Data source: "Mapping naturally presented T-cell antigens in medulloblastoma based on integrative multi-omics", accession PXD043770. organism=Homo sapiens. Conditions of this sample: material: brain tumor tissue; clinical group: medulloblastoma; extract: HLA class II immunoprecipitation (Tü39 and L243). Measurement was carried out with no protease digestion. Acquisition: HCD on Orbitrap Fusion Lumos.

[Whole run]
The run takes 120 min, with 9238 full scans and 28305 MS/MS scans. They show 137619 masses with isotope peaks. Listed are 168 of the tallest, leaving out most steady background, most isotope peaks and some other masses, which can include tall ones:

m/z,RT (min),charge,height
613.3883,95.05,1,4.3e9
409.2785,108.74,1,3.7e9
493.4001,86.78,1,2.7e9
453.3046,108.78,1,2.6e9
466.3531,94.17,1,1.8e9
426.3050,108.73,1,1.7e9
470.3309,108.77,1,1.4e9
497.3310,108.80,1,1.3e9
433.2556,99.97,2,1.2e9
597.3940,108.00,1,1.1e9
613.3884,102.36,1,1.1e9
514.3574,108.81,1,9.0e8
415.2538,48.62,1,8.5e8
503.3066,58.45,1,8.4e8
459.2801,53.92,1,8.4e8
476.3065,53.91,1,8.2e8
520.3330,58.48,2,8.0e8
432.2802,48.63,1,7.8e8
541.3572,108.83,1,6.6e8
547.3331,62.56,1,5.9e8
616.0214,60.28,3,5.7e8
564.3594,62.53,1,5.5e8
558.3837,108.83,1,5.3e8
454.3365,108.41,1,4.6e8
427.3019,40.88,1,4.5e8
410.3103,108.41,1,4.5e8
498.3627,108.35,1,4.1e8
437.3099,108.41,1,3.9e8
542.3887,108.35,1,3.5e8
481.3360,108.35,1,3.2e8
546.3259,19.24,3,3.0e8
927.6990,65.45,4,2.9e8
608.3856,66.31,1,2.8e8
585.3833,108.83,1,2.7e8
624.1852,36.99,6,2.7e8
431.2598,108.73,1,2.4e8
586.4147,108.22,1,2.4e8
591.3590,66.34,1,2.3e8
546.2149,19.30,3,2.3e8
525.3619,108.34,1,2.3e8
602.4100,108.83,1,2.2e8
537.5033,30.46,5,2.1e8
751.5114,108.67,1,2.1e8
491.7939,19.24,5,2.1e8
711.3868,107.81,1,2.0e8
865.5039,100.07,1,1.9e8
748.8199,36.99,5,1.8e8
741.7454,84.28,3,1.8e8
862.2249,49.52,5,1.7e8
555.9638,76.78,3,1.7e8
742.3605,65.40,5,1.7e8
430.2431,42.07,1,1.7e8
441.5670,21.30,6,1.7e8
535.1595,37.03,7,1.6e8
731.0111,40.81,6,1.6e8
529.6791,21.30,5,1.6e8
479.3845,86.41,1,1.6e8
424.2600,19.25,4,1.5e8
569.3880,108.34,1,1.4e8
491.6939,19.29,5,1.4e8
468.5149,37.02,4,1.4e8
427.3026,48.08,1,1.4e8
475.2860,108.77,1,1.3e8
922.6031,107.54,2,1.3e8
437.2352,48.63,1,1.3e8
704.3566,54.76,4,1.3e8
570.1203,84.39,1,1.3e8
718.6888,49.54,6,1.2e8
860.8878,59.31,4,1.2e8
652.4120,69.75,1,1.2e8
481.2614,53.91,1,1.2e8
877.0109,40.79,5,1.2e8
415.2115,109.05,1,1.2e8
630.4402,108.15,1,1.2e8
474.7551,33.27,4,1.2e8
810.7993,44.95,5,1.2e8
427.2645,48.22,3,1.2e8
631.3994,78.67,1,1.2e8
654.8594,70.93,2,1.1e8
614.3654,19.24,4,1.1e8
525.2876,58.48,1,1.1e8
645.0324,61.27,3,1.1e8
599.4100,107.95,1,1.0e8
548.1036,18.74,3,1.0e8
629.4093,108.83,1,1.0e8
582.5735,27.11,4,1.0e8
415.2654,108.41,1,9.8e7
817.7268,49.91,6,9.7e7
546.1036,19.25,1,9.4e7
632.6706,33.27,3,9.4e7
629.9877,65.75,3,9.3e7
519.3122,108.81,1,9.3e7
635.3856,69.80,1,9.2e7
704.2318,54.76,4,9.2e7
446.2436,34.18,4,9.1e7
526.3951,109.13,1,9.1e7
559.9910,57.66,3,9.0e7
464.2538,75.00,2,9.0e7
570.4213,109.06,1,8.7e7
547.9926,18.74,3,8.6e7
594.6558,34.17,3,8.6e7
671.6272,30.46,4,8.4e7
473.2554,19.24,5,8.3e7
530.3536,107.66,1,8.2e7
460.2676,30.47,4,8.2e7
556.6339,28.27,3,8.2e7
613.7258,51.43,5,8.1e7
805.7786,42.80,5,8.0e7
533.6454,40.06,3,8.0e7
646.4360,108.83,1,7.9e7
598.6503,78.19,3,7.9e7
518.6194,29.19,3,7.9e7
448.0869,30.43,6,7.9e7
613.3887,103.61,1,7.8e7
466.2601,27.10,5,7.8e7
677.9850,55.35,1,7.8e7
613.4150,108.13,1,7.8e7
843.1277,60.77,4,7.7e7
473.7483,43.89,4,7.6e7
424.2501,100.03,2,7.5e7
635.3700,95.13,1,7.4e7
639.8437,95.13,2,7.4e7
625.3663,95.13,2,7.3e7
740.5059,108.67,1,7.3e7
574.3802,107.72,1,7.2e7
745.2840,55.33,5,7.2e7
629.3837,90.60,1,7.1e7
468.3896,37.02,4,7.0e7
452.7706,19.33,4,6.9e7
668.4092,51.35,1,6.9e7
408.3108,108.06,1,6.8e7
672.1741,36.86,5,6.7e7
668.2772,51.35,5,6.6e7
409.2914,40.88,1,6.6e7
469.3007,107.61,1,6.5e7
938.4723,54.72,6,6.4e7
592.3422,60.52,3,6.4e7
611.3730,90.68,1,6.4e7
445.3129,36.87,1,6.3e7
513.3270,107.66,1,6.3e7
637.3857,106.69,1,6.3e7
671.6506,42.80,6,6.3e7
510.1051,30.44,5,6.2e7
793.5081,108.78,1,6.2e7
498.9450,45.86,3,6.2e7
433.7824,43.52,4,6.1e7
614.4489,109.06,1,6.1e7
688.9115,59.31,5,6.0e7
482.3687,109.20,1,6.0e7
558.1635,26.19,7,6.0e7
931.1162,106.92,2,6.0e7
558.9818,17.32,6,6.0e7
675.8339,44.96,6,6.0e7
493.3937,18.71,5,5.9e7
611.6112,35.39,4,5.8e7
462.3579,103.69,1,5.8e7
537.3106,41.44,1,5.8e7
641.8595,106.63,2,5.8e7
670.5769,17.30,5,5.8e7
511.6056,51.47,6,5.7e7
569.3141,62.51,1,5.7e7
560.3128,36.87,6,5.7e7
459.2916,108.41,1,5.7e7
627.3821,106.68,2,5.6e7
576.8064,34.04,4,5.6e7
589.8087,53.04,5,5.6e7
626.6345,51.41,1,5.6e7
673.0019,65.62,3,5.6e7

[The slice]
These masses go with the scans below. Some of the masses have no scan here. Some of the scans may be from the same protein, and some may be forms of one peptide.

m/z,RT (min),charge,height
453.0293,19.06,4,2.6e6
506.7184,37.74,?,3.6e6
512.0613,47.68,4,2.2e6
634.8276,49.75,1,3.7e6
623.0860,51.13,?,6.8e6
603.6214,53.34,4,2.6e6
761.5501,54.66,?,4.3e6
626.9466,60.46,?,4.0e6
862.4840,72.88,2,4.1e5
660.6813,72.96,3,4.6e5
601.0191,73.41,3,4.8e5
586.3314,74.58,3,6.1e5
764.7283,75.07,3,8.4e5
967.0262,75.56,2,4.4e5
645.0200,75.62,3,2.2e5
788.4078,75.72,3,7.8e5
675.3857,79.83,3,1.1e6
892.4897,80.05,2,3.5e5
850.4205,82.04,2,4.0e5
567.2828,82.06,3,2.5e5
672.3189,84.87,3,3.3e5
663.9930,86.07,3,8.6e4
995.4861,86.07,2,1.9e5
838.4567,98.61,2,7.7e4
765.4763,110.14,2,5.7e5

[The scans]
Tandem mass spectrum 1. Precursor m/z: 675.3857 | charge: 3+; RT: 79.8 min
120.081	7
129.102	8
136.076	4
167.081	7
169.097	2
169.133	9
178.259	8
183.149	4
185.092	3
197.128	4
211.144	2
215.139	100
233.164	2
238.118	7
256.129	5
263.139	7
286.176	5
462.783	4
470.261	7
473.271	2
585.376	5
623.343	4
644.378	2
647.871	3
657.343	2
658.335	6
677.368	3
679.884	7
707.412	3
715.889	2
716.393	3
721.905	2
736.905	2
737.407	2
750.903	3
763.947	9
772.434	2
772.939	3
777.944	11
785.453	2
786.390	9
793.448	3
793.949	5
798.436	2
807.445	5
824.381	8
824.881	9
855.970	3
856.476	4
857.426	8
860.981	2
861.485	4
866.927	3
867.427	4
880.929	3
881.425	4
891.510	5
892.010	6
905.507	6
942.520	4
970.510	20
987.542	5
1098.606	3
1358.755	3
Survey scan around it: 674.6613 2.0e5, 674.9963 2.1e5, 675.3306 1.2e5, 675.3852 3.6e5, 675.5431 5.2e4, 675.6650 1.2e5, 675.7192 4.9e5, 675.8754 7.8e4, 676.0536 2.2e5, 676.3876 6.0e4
ID: ERQMLQALKFLPVPSAPV 0.99
Matched peaks: 215.139 y2 +PV; 286.176 y3 +A; 470.261 y5 +PS; 658.335 b5; 786.390 b6 +Q; 857.426 b7 +A; 970.510 b8 +L; 1098.606 b9 +K; 623.343 b10^2 +F; 1358.755 b11 +L; 679.884 b11^2; 777.944 b13^2 +PV; 905.507 b16^2 +PSA; 197.128 y2-H2O; 860.981 b15-H2O^2; 942.520 a8; 167.081 PS-H2O internal; 169.097 AP internal; 183.149 LP-CO internal; 185.092 PS internal; 211.144 LP internal; 238.118 PSA-H2O internal; 256.129 PSA internal; 120.081 F immonium; 861.485 b15-H2O^2+i

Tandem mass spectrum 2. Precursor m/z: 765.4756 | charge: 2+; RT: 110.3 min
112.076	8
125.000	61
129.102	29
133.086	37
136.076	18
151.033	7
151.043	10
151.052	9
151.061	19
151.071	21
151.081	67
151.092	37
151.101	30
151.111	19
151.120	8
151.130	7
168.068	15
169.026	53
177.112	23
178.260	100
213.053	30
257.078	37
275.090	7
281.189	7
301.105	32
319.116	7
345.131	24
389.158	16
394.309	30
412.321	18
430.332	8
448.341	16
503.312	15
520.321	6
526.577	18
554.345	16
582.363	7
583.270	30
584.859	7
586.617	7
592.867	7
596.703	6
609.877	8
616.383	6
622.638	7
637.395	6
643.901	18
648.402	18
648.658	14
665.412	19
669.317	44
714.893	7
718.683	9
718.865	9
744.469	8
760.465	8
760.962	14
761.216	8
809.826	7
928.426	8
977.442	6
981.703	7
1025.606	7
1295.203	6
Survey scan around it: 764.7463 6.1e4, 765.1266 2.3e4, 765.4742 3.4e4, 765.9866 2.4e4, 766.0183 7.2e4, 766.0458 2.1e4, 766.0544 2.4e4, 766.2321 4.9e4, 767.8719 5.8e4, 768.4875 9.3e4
ID: no confident match

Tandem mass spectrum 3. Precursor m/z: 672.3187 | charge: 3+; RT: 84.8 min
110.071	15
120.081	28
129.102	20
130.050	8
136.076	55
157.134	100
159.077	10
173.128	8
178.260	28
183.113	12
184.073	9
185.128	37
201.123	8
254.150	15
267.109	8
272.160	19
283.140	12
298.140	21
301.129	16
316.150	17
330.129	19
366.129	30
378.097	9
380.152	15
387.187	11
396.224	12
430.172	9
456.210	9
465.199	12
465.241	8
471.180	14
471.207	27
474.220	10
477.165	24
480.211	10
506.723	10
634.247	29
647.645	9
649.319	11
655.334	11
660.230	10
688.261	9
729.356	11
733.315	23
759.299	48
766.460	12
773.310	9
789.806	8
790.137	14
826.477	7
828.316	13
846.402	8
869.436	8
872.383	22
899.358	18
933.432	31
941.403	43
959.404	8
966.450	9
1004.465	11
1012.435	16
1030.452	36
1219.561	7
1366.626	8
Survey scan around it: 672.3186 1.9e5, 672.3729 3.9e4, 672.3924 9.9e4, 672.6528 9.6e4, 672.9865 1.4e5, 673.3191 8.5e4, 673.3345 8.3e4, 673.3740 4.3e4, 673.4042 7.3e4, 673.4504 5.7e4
ID: AISDYVFNTASLVYHEEG 0.99
Matched peaks: 471.180 y4; 634.247 y5 +Y; 733.315 y6 +V; 846.402 y7 +L; 933.432 y8 +S; 1004.465 y9 +A; 1219.561 y11 +NT; 1366.626 y12 +F; 185.128 b2 +AI; 272.160 b3 +S; 387.187 b4 +D; 649.319 b6 +YV; 254.150 b3-H2O; 157.134 a2; 298.140 ISD-H2O internal; 316.150 ISD internal; 366.129 SDY internal; 430.172 YHE internal; 465.199 SDYV internal; 110.071 H immonium; 120.081 F immonium; 136.076 Y immonium

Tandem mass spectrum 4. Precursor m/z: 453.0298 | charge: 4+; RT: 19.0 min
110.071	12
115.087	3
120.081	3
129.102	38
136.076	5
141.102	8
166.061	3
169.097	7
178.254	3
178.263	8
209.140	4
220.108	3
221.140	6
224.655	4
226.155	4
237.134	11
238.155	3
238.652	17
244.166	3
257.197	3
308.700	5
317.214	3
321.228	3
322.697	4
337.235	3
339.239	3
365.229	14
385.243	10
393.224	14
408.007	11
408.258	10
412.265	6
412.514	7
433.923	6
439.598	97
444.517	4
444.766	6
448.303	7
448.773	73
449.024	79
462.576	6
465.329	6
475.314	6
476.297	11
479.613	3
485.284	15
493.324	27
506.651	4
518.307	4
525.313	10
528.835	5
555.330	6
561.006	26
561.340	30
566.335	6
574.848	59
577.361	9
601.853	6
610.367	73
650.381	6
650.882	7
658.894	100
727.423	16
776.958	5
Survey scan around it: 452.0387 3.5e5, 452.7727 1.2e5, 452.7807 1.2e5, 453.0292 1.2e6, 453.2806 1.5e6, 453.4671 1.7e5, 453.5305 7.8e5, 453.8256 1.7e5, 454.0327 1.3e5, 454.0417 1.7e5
ID: KKVHPAVVIRQRKSY 0.99
Matched peaks: 525.313 y8^2; 574.848 y9^2 +V; 610.367 y10^2 +A; 658.894 y11^2 +P; 439.598 y11^3; 727.423 y12^2 +H; 485.284 y12^3; 776.958 y13^2 +V; 518.307 y13^3; 561.006 y14^3 +K; 257.197 b2 +KK; 129.102 b2^2; 493.324 b4 +VH; 566.335 y9-NH3^2; 601.853 y10-NH3^2; 650.381 y11-NH3^2; 339.239 b3-NH3; 475.314 b4-H2O; 476.297 b4-NH3; 238.652 b4-NH3^2; 322.697 b6-NH3^2; 465.329 a4; 448.773 prec-NH3^4; 141.102 PA-CO internal; 169.097 PA internal; 209.140 VH-CO internal; 237.134 VH internal; 365.229 KVH internal; 110.071 H immonium; 136.076 Y immonium; 449.024 prec-NH3^4+i; 561.340 y14^3+i; 650.882 y11-NH3^2+i

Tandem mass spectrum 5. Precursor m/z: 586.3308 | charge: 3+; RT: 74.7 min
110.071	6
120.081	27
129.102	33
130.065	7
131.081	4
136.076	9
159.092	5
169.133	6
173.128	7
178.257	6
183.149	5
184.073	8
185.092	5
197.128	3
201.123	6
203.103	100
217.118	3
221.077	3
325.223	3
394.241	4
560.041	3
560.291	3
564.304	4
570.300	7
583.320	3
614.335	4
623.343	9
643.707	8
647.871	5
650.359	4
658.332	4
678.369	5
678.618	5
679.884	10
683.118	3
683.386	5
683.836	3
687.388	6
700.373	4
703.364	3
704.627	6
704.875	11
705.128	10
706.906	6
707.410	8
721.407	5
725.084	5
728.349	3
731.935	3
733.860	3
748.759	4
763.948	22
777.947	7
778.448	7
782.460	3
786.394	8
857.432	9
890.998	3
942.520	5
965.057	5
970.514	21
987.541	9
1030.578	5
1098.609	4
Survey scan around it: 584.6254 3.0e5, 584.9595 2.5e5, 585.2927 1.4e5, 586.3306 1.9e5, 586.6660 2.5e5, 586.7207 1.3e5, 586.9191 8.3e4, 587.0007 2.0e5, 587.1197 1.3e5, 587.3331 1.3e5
Against scan 1, this peptide measures about 267.16 Da lighter. Shared peaks include that scan's b5, b6, b7, b8, b9, b10^2, b11^2 and b13^2. Shifted by that mass: that scan's y5 to 203.103 (y2 here).
ID: ERQMLQALKFLPVPS 0.99
Matched peaks: 203.103 y2 +PS; 394.241 y7^2; 658.332 b5; 786.394 b6 +Q; 857.432 b7 +A; 970.514 b8 +L; 1098.609 b9 +K; 623.343 b10^2 +F; 679.884 b11^2 +L; 777.947 b13^2 +PV; 185.092 y2-H2O; 614.335 b10-H2O^2; 942.520 a8; 169.133 PV-CO internal; 197.128 PV internal; 120.081 F immonium; 778.448 b13^2+i

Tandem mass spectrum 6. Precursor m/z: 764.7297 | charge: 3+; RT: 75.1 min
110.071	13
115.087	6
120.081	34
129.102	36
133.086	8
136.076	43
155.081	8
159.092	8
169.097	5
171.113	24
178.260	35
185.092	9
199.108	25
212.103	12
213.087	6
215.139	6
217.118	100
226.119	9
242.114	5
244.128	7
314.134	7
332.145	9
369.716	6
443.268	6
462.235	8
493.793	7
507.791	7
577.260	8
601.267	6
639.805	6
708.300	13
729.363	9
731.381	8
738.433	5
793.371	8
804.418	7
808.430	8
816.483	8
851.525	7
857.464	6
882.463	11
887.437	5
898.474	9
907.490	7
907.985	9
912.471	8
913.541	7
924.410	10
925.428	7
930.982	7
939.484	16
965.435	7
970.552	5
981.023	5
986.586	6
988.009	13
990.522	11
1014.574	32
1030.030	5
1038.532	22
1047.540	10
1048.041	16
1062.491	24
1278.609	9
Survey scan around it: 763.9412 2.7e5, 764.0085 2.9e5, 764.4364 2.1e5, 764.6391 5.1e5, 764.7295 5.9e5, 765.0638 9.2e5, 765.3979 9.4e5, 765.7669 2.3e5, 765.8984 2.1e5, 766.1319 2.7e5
ID: TPNGVLRIYPGSLMDKAFDPT 0.99
Matched peaks: 217.118 y2 +PT; 332.145 y3 +D; 793.371 y7; 924.410 y8 +M; 1278.609 y12; 639.805 y12^2; 912.471 y16^2; 990.522 y18^2 +GV; 1047.540 y19^2 +N; 199.108 b2 +TP; 738.433 b7; 369.716 b7^2; 1014.574 b9 +IY; 507.791 b9^2; 907.490 b17^2; 981.023 b18^2 +F; 1038.532 b19^2 +D; 314.134 y3-H2O; 898.474 b17-H2O^2; 1030.030 b19-NH3^2; 171.113 a2; 155.081 PG internal; 185.092 DP-CO internal; 212.103 PN internal; 213.087 DP internal; 242.114 PGS internal; 244.128 DK internal; 462.235 DKAF internal; 601.267 PGSLMD internal; 120.081 F immonium; 136.076 Y immonium; 907.985 b17^2+i; 1048.041 y19^2+i

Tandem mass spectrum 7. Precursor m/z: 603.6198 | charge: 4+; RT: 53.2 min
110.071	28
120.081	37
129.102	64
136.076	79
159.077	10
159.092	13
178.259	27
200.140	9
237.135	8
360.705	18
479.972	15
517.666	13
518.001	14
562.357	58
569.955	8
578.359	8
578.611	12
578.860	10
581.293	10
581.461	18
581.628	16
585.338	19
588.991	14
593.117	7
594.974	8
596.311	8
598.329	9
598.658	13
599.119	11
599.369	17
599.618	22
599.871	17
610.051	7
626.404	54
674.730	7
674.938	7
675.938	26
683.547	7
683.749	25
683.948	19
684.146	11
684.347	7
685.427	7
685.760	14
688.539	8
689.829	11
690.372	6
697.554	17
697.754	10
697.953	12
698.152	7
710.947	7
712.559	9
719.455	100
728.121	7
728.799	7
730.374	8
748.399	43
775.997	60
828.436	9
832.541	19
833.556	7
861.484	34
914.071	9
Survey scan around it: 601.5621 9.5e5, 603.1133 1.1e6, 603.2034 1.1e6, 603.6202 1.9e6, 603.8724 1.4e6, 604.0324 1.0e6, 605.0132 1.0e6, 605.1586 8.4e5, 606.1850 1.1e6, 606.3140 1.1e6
ID: TGAKNLYIISVKGIKGRLNRLP 0.90
Matched peaks: 562.357 y10^2; 626.404 y11^2 +K; 675.938 y12^2 +V; 719.455 y13^2 +S; 479.972 y13^3; 775.997 y14^2 +I; 517.666 y14^3; 832.541 y15^2 +I; 914.071 y16^2 +Y; 685.427 y18^3 +NL; 728.121 y19^3 +K; 578.359 y21^4 +GA; 159.077 b2 +TG; 585.338 b6; 748.399 b7 +Y; 861.484 b8 +I; 710.947 y13-NH3^2; 599.119 prec-H2O^4; 599.369 prec-NH3^4; 200.140 AK internal; 136.076 Y immonium; 518.001 y14^3+i; 578.611 y21^4+i; 578.860 y21^4+2i; 599.618 prec-NH3^4+i; 599.871 prec-NH3^4+2i; 685.760 y18^3+i

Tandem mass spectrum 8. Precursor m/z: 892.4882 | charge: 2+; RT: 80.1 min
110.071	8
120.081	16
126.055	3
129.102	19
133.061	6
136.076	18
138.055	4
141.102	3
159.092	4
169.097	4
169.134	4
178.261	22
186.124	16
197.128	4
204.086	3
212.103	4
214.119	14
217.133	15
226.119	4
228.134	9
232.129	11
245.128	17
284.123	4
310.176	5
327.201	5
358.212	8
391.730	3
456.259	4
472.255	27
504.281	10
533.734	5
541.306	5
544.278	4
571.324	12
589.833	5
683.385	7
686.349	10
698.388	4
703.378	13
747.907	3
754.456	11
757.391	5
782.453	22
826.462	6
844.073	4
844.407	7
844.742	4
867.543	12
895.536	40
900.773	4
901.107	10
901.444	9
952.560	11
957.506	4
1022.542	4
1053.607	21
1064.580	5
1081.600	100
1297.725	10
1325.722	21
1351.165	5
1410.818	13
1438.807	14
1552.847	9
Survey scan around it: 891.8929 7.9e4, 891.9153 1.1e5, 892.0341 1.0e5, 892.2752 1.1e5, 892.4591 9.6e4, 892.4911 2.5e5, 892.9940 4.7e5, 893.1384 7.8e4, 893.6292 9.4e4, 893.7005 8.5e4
ID: RLGEINVIGEPFLNVN 0.99
Matched peaks: 133.061 y1 +N; 232.129 y2 +V; 703.378 y6; 456.259 b4; 683.385 b6 +IN; 782.453 b7 +V; 895.536 b8 +I; 952.560 b9 +G; 1081.600 b10 +E; 541.306 b10^2; 589.833 b11^2 +P; 1325.722 b12 +F; 1438.807 b13 +L; 1552.847 b14 +N; 826.462 b15^2 +V; 214.119 y2-H2O; 686.349 y6-NH3; 1064.580 b10-NH3; 754.456 a7; 867.543 a8; 1053.607 a10; 1297.725 a12; 1410.818 a13; 217.133 PF-CO internal; 228.134 IN internal; 245.128 PF internal; 284.123 GEP internal; 327.201 INV internal; 358.212 PFL internal; 472.255 PFLN internal; 571.324 PFLNV internal; 120.081 F immonium

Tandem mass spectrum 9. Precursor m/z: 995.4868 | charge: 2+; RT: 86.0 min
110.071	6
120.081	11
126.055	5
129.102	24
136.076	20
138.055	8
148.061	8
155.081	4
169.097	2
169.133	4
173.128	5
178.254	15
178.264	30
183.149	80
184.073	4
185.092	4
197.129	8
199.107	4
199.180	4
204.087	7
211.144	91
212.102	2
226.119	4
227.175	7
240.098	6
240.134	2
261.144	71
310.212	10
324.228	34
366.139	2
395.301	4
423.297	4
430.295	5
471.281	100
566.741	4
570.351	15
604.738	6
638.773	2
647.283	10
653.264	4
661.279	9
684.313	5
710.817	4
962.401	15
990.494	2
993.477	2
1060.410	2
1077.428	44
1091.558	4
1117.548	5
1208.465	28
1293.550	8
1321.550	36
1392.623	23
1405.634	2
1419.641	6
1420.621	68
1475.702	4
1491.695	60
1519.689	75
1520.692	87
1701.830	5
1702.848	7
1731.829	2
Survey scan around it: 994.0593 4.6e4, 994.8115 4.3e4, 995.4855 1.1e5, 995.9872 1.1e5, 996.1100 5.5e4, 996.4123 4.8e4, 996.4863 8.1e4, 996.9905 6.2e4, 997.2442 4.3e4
ID: SGGYYRYDDMLVVPIIE 0.99
Matched peaks: 148.061 y1 +E; 261.144 y2 +I; 471.281 y4 +PI; 570.351 y5 +V; 684.313 b6; 962.401 b8 +YD; 1077.428 b9 +D; 1208.465 b10 +M; 604.738 b10^2; 1321.550 b11 +L; 661.279 b11^2; 1420.621 b12 +V; 710.817 b12^2; 1519.689 b13 +V; 184.073 b3-H2O; 1060.410 b9-NH3; 1293.550 a11; 1392.623 a12; 1491.695 a13; 169.133 VP-CO internal; 183.149 PI-CO internal; 197.129 VP internal; 199.180 II-CO internal; 211.144 PI internal; 227.175 II internal; 310.212 VPI internal; 324.228 PII internal; 423.297 VPII internal; 136.076 Y immonium; 1520.692 b13+i

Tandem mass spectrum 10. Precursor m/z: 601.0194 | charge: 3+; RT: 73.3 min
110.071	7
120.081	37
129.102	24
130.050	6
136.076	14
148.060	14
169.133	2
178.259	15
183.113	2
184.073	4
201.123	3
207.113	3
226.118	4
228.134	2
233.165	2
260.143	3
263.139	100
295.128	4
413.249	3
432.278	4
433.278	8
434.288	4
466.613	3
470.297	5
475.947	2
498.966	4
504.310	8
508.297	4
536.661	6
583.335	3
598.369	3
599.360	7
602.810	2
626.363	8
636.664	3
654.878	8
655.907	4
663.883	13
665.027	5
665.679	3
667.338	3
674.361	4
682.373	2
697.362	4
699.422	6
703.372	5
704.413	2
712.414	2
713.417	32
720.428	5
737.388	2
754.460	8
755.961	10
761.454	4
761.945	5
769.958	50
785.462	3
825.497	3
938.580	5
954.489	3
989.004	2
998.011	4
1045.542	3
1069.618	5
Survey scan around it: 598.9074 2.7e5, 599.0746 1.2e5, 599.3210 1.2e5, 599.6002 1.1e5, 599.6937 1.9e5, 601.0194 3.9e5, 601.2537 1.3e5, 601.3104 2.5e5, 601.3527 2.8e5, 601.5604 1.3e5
ID: LDRQIKAIMKEVIPF 0.99
Matched peaks: 263.139 y2 +PF; 626.363 b5; 754.460 b6 +K; 825.497 b7 +A; 413.249 b7^2; 938.580 b8 +I; 1069.618 b9 +M; 599.360 b10^2 +K; 663.883 b11^2 +E; 713.417 b12^2 +V; 769.958 b13^2 +I; 654.878 b11-H2O^2; 704.413 b12-H2O^2; 201.123 a2; 598.369 a5; 260.143 MK internal; 470.297 KEVI internal; 120.081 F immonium

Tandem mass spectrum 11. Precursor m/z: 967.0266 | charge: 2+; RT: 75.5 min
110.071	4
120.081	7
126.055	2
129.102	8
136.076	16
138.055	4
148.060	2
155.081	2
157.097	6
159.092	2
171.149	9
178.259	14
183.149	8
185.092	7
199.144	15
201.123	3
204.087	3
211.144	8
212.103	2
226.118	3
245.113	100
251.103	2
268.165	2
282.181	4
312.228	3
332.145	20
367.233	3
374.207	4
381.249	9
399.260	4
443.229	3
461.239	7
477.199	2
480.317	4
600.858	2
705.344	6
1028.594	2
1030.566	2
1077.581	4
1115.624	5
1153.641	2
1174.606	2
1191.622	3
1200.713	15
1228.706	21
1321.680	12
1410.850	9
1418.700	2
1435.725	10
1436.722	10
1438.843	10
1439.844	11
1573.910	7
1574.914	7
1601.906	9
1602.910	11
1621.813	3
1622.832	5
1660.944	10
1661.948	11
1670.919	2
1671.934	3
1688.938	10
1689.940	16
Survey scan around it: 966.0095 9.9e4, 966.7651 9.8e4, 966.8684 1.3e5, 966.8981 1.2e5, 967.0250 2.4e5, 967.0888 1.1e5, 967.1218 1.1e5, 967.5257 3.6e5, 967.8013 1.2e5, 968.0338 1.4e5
ID: VVISVNPYRSLPIYSPE 0.99
Matched peaks: 148.060 y1 +E; 245.113 y2 +P; 332.145 y3 +S; 705.344 y6 +PIY; 1321.680 y11; 1435.725 y12 +N; 1621.813 y14 +SV; 199.144 b2 +VV; 312.228 b3 +I; 399.260 b4 +S; 1028.594 b9; 1115.624 b10 +S; 1228.706 b11 +L; 1438.843 b13 +PI; 1601.906 b14 +Y; 1688.938 b15 +S; 477.199 y4-H2O; 1418.700 y12-NH3; 381.249 b4-H2O; 480.317 b5-H2O; 1670.919 b15-H2O; 171.149 a2; 1200.713 a11; 1410.850 a13; 1573.910 a14; 1660.944 a15; 157.097 SP-CO internal; 183.149 LP-CO internal; 185.092 SP internal; 201.123 IS internal; 211.144 LP internal; 212.103 NP internal; 251.103 YS internal; 374.207 PIY internal; 461.239 PIYS internal; 136.076 Y immonium; 1436.722 y12+i; 1439.844 b13+i; 1574.914 a14+i; 1602.910 b14+i; 1661.948 a15+i; 1671.934 b15-H2O+i; 1689.940 b15+i

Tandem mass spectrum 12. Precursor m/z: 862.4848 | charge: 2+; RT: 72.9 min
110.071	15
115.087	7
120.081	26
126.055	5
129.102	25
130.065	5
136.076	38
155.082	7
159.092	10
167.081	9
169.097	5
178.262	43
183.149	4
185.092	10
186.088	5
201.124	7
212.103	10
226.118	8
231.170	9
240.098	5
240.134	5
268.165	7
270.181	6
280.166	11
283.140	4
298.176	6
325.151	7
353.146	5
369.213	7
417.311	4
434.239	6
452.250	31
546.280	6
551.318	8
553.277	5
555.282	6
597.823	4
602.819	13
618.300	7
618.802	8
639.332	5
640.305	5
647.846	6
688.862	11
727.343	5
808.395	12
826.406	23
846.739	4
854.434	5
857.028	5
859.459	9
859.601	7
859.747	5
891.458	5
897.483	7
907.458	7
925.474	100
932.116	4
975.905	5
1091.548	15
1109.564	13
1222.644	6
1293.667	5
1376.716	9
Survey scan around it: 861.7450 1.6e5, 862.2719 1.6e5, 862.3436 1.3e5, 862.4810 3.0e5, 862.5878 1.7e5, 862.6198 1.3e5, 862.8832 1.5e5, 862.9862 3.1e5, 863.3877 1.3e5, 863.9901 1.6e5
ID: SSIQHSSVVPSIATVVI 0.99
Matched peaks: 231.170 y2 +VI; 553.277 b5; 640.305 b6 +S; 727.343 b7 +S; 826.406 b8 +V; 925.474 b9 +V; 1109.564 b11 +PS; 555.282 b11^2; 1222.644 b12 +I; 1293.667 b13 +A; 808.395 b8-H2O; 907.458 b9-H2O; 1091.548 b11-H2O; 546.280 b11-H2O^2; 602.819 b12-H2O^2; 1376.716 b14-H2O; 688.862 b14-H2O^2; 897.483 a9; 280.166 PSI-H2O internal; 298.176 PSI internal; 369.213 PSIA internal; 110.071 H immonium

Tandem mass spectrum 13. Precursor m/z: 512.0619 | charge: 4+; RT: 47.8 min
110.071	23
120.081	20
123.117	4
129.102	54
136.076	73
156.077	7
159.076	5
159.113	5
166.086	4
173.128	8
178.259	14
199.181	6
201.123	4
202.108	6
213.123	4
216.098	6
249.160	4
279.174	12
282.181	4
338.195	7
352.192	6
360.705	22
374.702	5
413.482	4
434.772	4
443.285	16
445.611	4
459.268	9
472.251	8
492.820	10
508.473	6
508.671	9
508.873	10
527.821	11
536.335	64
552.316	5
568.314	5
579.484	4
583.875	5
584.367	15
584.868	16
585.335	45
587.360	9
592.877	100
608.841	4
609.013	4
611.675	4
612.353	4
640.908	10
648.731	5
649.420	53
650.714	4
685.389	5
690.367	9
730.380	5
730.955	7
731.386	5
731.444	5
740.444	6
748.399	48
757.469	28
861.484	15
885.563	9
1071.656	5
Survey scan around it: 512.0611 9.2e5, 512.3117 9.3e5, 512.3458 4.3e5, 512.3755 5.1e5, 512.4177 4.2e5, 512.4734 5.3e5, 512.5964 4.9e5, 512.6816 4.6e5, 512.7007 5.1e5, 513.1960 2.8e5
Against scan 7, the neutral mass is about 366.23 Da lighter. The peaks in common include scan 7's b2, b6, b7 and b8. Shifted by that mass, divided by the ion's charge: that scan's y11^2 to 443.285 (y8^2 here), y12^2 to 492.820 (y9^2 here), y13^2 to 536.335 (y10^2 here), y14^2 to 592.877 (y11^2 here), y15^2 to 649.420 (y12^2 here).
ID: TGAKNLYIISVKGIKGRLN 0.99
Matched peaks: 459.268 y4; 587.360 y5 +K; 757.469 y7 +GI; 885.563 y8 +K; 443.285 y8^2; 492.820 y9^2 +V; 1071.656 y10 +S; 536.335 y10^2; 592.877 y11^2 +I; 649.420 y12^2 +I; 730.955 y13^2 +Y; 648.731 y18^3; 159.076 b2 +TG; 472.251 b5 +AKN; 585.335 b6 +L; 748.399 b7 +Y; 374.702 b7^2; 861.484 b8 +I; 740.444 y7-NH3; 434.772 y8-NH3^2; 527.821 y10-NH3^2; 583.875 y11-H2O^2; 584.367 y11-NH3^2; 640.908 y12-NH3^2; 568.314 b6-NH3; 173.128 IS-CO internal; 201.123 IS internal; 136.076 Y immonium; 584.868 y11-NH3^2+i

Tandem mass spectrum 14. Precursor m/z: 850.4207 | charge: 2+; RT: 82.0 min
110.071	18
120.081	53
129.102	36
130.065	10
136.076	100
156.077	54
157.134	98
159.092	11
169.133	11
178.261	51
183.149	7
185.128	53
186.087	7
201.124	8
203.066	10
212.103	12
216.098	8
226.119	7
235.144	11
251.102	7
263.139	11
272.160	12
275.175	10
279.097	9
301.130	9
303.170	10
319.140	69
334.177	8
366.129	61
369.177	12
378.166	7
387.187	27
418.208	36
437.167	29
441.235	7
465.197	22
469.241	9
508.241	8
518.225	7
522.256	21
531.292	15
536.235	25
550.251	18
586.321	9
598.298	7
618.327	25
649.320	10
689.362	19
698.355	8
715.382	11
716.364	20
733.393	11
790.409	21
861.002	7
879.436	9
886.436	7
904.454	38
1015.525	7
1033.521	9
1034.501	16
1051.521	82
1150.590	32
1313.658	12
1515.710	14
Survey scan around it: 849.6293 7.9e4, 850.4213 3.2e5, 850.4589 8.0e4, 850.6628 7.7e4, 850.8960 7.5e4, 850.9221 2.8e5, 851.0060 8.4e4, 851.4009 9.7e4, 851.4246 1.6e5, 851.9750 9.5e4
Against scan 3, this peptide measures about 315.11 Da lighter. Shared peaks include that scan's b2, b3, b4 and b6. Shifted by that mass: that scan's y4 to 156.077 (y1 here), y5 to 319.140 (y2 here), y6 to 418.208 (y3 here), y7 to 531.292 (y4 here), y8 to 618.327 (y5 here).
ID: AISDYVFNTASLVYH 0.99
Matched peaks: 156.077 y1 +H; 319.140 y2 +Y; 418.208 y3 +V; 531.292 y4 +L; 618.327 y5 +S; 689.362 y6 +A; 790.409 y7 +T; 904.454 y8 +N; 1051.521 y9 +F; 1150.590 y10 +V; 1313.658 y11 +Y; 1515.710 y13 +SD; 185.128 b2 +AI; 272.160 b3 +S; 387.187 b4 +D; 550.251 b5 +Y; 649.320 b6 +V; 301.130 y2-H2O; 886.436 y8-H2O; 1034.501 y9-NH3; 369.177 b4-H2O; 157.134 a2; 522.256 a5; 201.124 IS internal; 203.066 SD internal; 216.098 NT internal; 235.144 YV-CO internal; 251.102 DY-CO internal; 263.139 YV internal; 279.097 DY internal; 366.129 SDY internal; 378.166 DYV internal; 465.197 SDYV internal; 110.071 H immonium; 120.081 F immonium; 136.076 Y immonium

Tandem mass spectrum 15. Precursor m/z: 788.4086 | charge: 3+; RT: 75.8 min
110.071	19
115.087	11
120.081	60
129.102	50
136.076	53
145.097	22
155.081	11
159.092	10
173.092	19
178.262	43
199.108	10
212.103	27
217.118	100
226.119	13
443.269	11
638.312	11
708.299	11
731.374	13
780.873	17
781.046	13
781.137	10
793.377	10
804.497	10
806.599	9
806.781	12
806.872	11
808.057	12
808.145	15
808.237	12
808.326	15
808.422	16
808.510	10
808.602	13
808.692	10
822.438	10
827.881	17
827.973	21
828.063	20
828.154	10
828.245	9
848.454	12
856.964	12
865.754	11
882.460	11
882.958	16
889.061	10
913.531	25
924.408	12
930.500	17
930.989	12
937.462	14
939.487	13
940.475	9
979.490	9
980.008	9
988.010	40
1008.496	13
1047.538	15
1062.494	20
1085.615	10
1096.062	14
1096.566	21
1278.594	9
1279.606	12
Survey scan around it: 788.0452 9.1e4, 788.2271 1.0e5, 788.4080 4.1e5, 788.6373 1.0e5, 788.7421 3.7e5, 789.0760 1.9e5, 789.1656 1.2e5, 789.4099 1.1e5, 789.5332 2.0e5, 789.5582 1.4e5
Compared with scan 6, this peptide measures about 71.04 Da heavier. Shared peaks include scan 6's y2, y7, y8, y12 and y19^2. Moved by the same mass: that scan's b9 to 1085.615 (b10 here).
ID: ATPNGVLRIYPGSLMDKAFDPT 0.90
Matched peaks: 217.118 y2 +PT; 793.377 y7; 924.408 y8 +M; 1278.594 y12; 1047.538 y19^2; 1096.062 y20^2 +P; 173.092 b2 +AT; 1085.615 b10; 199.108 y2-H2O; 155.081 b2-H2O; 145.097 a2; 120.081 F immonium; 136.076 Y immonium; 1096.566 y20^2+i; 1279.606 y12+i

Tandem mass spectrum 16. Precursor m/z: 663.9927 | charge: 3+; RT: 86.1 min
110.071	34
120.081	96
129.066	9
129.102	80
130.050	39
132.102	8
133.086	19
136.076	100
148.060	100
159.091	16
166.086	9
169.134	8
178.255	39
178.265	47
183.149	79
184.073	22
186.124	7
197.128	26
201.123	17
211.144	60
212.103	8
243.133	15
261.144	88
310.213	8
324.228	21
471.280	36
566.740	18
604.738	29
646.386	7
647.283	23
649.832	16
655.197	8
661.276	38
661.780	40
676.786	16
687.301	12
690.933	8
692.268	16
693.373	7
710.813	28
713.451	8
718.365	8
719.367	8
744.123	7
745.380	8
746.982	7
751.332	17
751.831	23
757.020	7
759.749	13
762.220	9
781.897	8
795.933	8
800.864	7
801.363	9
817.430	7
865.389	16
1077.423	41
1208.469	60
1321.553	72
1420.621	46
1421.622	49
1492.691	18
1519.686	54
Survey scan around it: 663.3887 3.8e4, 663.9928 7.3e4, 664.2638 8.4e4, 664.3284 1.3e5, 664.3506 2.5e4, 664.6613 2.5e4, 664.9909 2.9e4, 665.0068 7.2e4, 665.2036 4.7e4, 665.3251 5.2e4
Same neutral mass as scan 9, at another charge and at about the same time. Recurring here: scan 9's b11, b11^2, b12, b12^2, b13, y1, y2 and y4.
ID: SGGYYRYDDMLVVPIIE 0.90
Matched peaks: 148.060 y1 +E; 261.144 y2 +I; 471.280 y4 +PI; 1077.423 b9; 1208.469 b10 +M; 604.738 b10^2; 1321.553 b11 +L; 661.276 b11^2; 1420.621 b12 +V; 710.813 b12^2; 1519.686 b13 +V; 130.050 y1-H2O; 243.133 y2-H2O; 184.073 b3-H2O; 751.831 b13-NH3^2; 169.134 VP-CO internal; 183.149 PI-CO internal; 197.128 VP internal; 211.144 PI internal; 310.213 VPI internal; 324.228 PII internal; 136.076 Y immonium; 661.780 b11^2+i; 1421.622 b12+i

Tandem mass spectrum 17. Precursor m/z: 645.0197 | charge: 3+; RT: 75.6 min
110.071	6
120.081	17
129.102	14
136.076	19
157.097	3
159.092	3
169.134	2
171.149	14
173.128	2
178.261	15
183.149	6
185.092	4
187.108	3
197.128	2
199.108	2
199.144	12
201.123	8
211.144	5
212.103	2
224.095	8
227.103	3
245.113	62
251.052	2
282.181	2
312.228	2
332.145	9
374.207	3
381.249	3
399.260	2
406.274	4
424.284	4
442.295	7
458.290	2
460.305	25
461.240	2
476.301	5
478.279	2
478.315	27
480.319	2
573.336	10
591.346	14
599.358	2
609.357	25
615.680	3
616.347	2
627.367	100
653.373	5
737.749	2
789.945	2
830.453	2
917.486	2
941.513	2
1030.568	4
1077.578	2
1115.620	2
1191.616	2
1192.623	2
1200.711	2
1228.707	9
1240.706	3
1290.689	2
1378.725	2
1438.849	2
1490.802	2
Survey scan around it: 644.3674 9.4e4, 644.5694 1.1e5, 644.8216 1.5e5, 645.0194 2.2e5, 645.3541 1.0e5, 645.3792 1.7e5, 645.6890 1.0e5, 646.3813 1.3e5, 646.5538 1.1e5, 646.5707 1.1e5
Same neutral mass as scan 11, at another charge and at about the same time. Shared peaks include scan 11's b2, b3, b4, b10, b11, b13, y2 and y3.
ID: VVISVNPYRSLPIYSPE 0.99
Matched peaks: 245.113 y2 +PE; 332.145 y3 +S; 917.486 y16^2; 199.144 b2 +VV; 312.228 b3 +I; 399.260 b4 +S; 1115.620 b10; 1228.707 b11 +L; 1438.849 b13 +PI; 227.103 y2-H2O; 381.249 b4-H2O; 480.319 b5-H2O; 171.149 a2; 1200.711 a11; 374.207 PIY internal; 461.240 PIYS internal; 136.076 Y immonium

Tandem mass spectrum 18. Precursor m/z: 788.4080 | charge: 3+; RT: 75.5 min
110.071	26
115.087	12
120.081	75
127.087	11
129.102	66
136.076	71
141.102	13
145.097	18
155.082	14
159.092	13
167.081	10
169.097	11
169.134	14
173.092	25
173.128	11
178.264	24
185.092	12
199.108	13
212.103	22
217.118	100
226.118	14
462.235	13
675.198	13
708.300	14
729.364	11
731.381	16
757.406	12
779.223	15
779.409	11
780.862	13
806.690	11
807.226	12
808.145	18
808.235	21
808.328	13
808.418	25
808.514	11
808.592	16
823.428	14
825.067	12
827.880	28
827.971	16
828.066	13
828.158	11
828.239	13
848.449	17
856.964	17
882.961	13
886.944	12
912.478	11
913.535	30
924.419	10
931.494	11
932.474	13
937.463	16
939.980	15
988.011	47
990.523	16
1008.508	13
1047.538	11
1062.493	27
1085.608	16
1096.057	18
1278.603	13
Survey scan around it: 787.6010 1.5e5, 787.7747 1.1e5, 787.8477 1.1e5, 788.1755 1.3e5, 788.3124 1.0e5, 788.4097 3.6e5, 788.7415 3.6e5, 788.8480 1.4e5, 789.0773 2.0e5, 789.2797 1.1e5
Same precursor as scan 15 and at about the same time. Recurring here: scan 15's b2, b10, y2, y8, y12, y19^2 and y20^2.
ID: ATPNGVLRIYPGSLMDKAFDPT 0.90
Matched peaks: 217.118 y2 +PT; 924.419 y8; 1278.603 y12; 912.478 y16^2; 990.523 y18^2 +GV; 1047.538 y19^2 +N; 1096.057 y20^2 +P; 173.092 b2 +AT; 1085.608 b10; 199.108 y2-H2O; 155.082 b2-H2O; 145.097 a2; 462.235 DKAF internal; 120.081 F immonium; 136.076 Y immonium

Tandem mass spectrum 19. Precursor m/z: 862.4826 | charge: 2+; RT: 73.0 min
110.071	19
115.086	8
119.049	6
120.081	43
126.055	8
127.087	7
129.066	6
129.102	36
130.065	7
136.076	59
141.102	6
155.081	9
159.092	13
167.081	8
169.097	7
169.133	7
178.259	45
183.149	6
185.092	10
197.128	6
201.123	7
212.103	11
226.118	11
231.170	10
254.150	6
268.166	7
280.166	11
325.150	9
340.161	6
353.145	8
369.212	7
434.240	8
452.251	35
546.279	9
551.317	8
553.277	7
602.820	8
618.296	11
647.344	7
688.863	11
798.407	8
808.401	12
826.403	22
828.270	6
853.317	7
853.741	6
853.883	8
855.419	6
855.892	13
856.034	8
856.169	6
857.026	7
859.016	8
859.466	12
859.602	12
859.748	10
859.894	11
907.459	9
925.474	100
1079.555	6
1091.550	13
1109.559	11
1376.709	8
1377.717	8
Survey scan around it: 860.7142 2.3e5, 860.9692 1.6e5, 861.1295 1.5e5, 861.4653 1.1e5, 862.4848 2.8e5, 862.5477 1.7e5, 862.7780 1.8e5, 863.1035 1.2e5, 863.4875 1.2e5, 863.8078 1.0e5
Same precursor as scan 12 and at about the same time. Recurring here: that scan's b5, b8, b9, b11 and y2.
ID: SSIQHSSVVPSIATVVI 0.90
Matched peaks: 231.170 y2 +VI; 553.277 b5; 826.403 b8 +SSV; 925.474 b9 +V; 1109.559 b11 +PS; 647.344 b13^2 +IA; 808.401 b8-H2O; 907.459 b9-H2O; 1091.550 b11-H2O; 546.279 b11-H2O^2; 602.820 b12-H2O^2; 1376.709 b14-H2O; 688.863 b14-H2O^2; 798.407 a8; 369.212 PSIA internal; 110.071 H immonium; 1377.717 b14-H2O+i

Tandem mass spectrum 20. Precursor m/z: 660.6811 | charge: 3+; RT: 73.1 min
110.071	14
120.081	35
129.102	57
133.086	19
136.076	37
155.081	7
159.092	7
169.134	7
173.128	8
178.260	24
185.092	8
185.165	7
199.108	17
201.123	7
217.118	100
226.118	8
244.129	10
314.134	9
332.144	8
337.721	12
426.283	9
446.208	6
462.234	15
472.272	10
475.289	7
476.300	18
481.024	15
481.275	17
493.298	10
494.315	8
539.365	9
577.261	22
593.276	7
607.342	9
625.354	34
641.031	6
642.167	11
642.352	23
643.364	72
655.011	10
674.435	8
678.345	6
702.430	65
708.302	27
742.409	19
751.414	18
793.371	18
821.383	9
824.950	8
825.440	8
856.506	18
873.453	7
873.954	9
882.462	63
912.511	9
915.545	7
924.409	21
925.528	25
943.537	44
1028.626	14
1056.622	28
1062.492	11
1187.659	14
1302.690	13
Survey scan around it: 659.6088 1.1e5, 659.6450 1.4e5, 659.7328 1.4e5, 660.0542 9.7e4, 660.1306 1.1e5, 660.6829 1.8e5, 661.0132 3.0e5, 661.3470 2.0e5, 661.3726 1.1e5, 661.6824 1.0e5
Against scan 6, the neutral mass is about 312.15 Da lighter. Recurring here: scan 6's y2, y3, y7 and y8. Moved by the same mass, divided by the ion's charge: scan 6's b7 to 426.283 (b4 here), b9 to 702.430 (b6 here), b17^2 to 751.414 (b14^2 here), b18^2 to 824.950 (b15^2 here), b19^2 to 882.462 (b16^2 here).
ID: GVLRIYPGSLMDKAFDPT 0.99
Matched peaks: 217.118 y2 +PT; 332.144 y3 +D; 678.345 y6 +KAF; 793.371 y7 +D; 924.409 y8 +M; 426.283 b4; 539.365 b5 +I; 702.430 b6 +Y; 856.506 b8 +PG; 943.537 b9 +S; 472.272 b9^2; 1056.622 b10 +L; 1187.659 b11 +M; 1302.690 b12 +D; 751.414 b14^2 +KA; 824.950 b15^2 +F; 882.462 b16^2 +D; 199.108 y2-H2O; 314.134 y3-H2O; 925.528 b9-H2O; 742.409 b14-H2O^2; 873.453 b16-H2O^2; 873.954 b16-NH3^2; 129.102 a2; 674.435 a6; 915.545 a9; 1028.626 a10; 655.011 prec-NH3^3; 155.081 PG internal; 173.128 SL-CO internal; 201.123 SL internal; 244.129 DK internal; 446.208 MDKA internal; 462.234 DKAF internal; 120.081 F immonium; 136.076 Y immonium

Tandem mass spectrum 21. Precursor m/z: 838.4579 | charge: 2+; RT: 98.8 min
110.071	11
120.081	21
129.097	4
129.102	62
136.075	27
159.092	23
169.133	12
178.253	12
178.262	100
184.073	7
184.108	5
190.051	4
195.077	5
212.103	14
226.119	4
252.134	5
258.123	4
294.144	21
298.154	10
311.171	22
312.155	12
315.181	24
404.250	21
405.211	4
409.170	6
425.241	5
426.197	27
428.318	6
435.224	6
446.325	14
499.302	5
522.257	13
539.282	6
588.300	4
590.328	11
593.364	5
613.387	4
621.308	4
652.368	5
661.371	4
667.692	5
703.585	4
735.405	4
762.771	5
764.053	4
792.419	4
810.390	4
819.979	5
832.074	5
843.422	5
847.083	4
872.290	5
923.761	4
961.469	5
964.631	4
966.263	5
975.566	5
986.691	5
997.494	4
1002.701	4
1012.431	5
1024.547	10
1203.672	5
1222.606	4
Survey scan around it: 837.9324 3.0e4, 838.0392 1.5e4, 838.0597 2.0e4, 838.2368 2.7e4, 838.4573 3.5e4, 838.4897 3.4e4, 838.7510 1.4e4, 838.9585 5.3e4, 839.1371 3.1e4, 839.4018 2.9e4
ID: NPVDILTYVAWKLSG 0.50; else NPVDILTYVAWKISG 0.50
The I/L forms fit the peaks equally well.
Matched peaks (top candidate): 404.250 y4; 590.328 y5 +W; 661.371 y6 +A; 1024.547 y9 +TYV; 212.103 b2 +NP; 311.171 b3 +V; 426.197 b4 +D; 539.282 b5 +I; 652.368 b6 +L; 195.077 b2-NH3; 294.144 b3-NH3; 409.170 b4-NH3; 522.257 b5-NH3; 735.405 b7-H2O; 792.419 b14-NH3^2; 184.108 a2; 312.155 PVD internal; 425.241 PVDI internal; 435.224 TYVA internal; 499.302 AWKL internal; 136.075 Y immonium; 159.092 W immonium

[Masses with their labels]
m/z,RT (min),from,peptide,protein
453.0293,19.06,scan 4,KKVHPAVVIRQRKSY,RPL23
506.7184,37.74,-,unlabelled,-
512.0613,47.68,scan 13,TGAKNLYIISVKGIKGRLN,RPL23
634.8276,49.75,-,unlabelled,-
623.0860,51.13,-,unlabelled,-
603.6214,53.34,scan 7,TGAKNLYIISVKGIKGRLNRLP,RPL23
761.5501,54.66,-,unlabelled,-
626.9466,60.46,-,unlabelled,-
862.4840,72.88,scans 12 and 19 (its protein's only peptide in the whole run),SSIQHSSVVPSIATVVI,CLSTN2 (rests on one peptide)
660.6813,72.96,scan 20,GVLRIYPGSLMDKAFDPT,CACHD1
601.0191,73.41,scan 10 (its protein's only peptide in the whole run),LDRQIKAIMKEVIPF,PCM1 (rests on one peptide)
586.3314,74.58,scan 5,ERQMLQALKFLPVPS,FSD1
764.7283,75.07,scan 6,TPNGVLRIYPGSLMDKAFDPT,CACHD1
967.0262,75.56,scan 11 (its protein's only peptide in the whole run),VVISVNPYRSLPIYSPE,MYO1B (rests on one peptide)
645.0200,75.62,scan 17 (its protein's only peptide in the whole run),VVISVNPYRSLPIYSPE,MYO1B (rests on one peptide)
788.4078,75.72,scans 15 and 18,ATPNGVLRIYPGSLMDKAFDPT,CACHD1
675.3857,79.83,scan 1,ERQMLQALKFLPVPSAPV,FSD1
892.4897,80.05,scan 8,RLGEINVIGEPFLNVN,MCM4
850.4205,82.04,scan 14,AISDYVFNTASLVYH,LBP
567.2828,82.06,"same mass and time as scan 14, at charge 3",AISDYVFNTASLVYH,LBP
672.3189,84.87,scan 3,AISDYVFNTASLVYHEEG,LBP
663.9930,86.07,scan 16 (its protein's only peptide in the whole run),SGGYYRYDDMLVVPIIE,APIP (rests on one peptide)
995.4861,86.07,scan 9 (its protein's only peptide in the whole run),SGGYYRYDDMLVVPIIE,APIP (rests on one peptide)
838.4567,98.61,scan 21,NPVDILTYVAWKLSG (I or L uncertain),LDHAL6A (or a close relative)
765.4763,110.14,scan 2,unlabelled,-

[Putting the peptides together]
- Scans 1 and 5: 2 peptides of Fibronectin type III and SPRY domain-containing protein 1 (FSD1, Q9BTV5). These scans cover residues 152-169 of its 496 residues.
- Scans 3 and 14: 2 peptides of Lipopolysaccharide-binding protein (LBP, P18428). These scans cover residues 280-297 of its 481 residues.
- Scans 4, 7 and 13: 3 peptides of Large ribosomal subunit protein uL14 (RPL23, P62829). These scans cover residues 32-53 and 74-88 of its 140 residues.
- Scans 6, 15, 18 and 20: 3 peptides of VWFA and cache domain-containing protein 1 (CACHD1, Q5VU97). These scans cover residues 734-755 of its 1274 residues.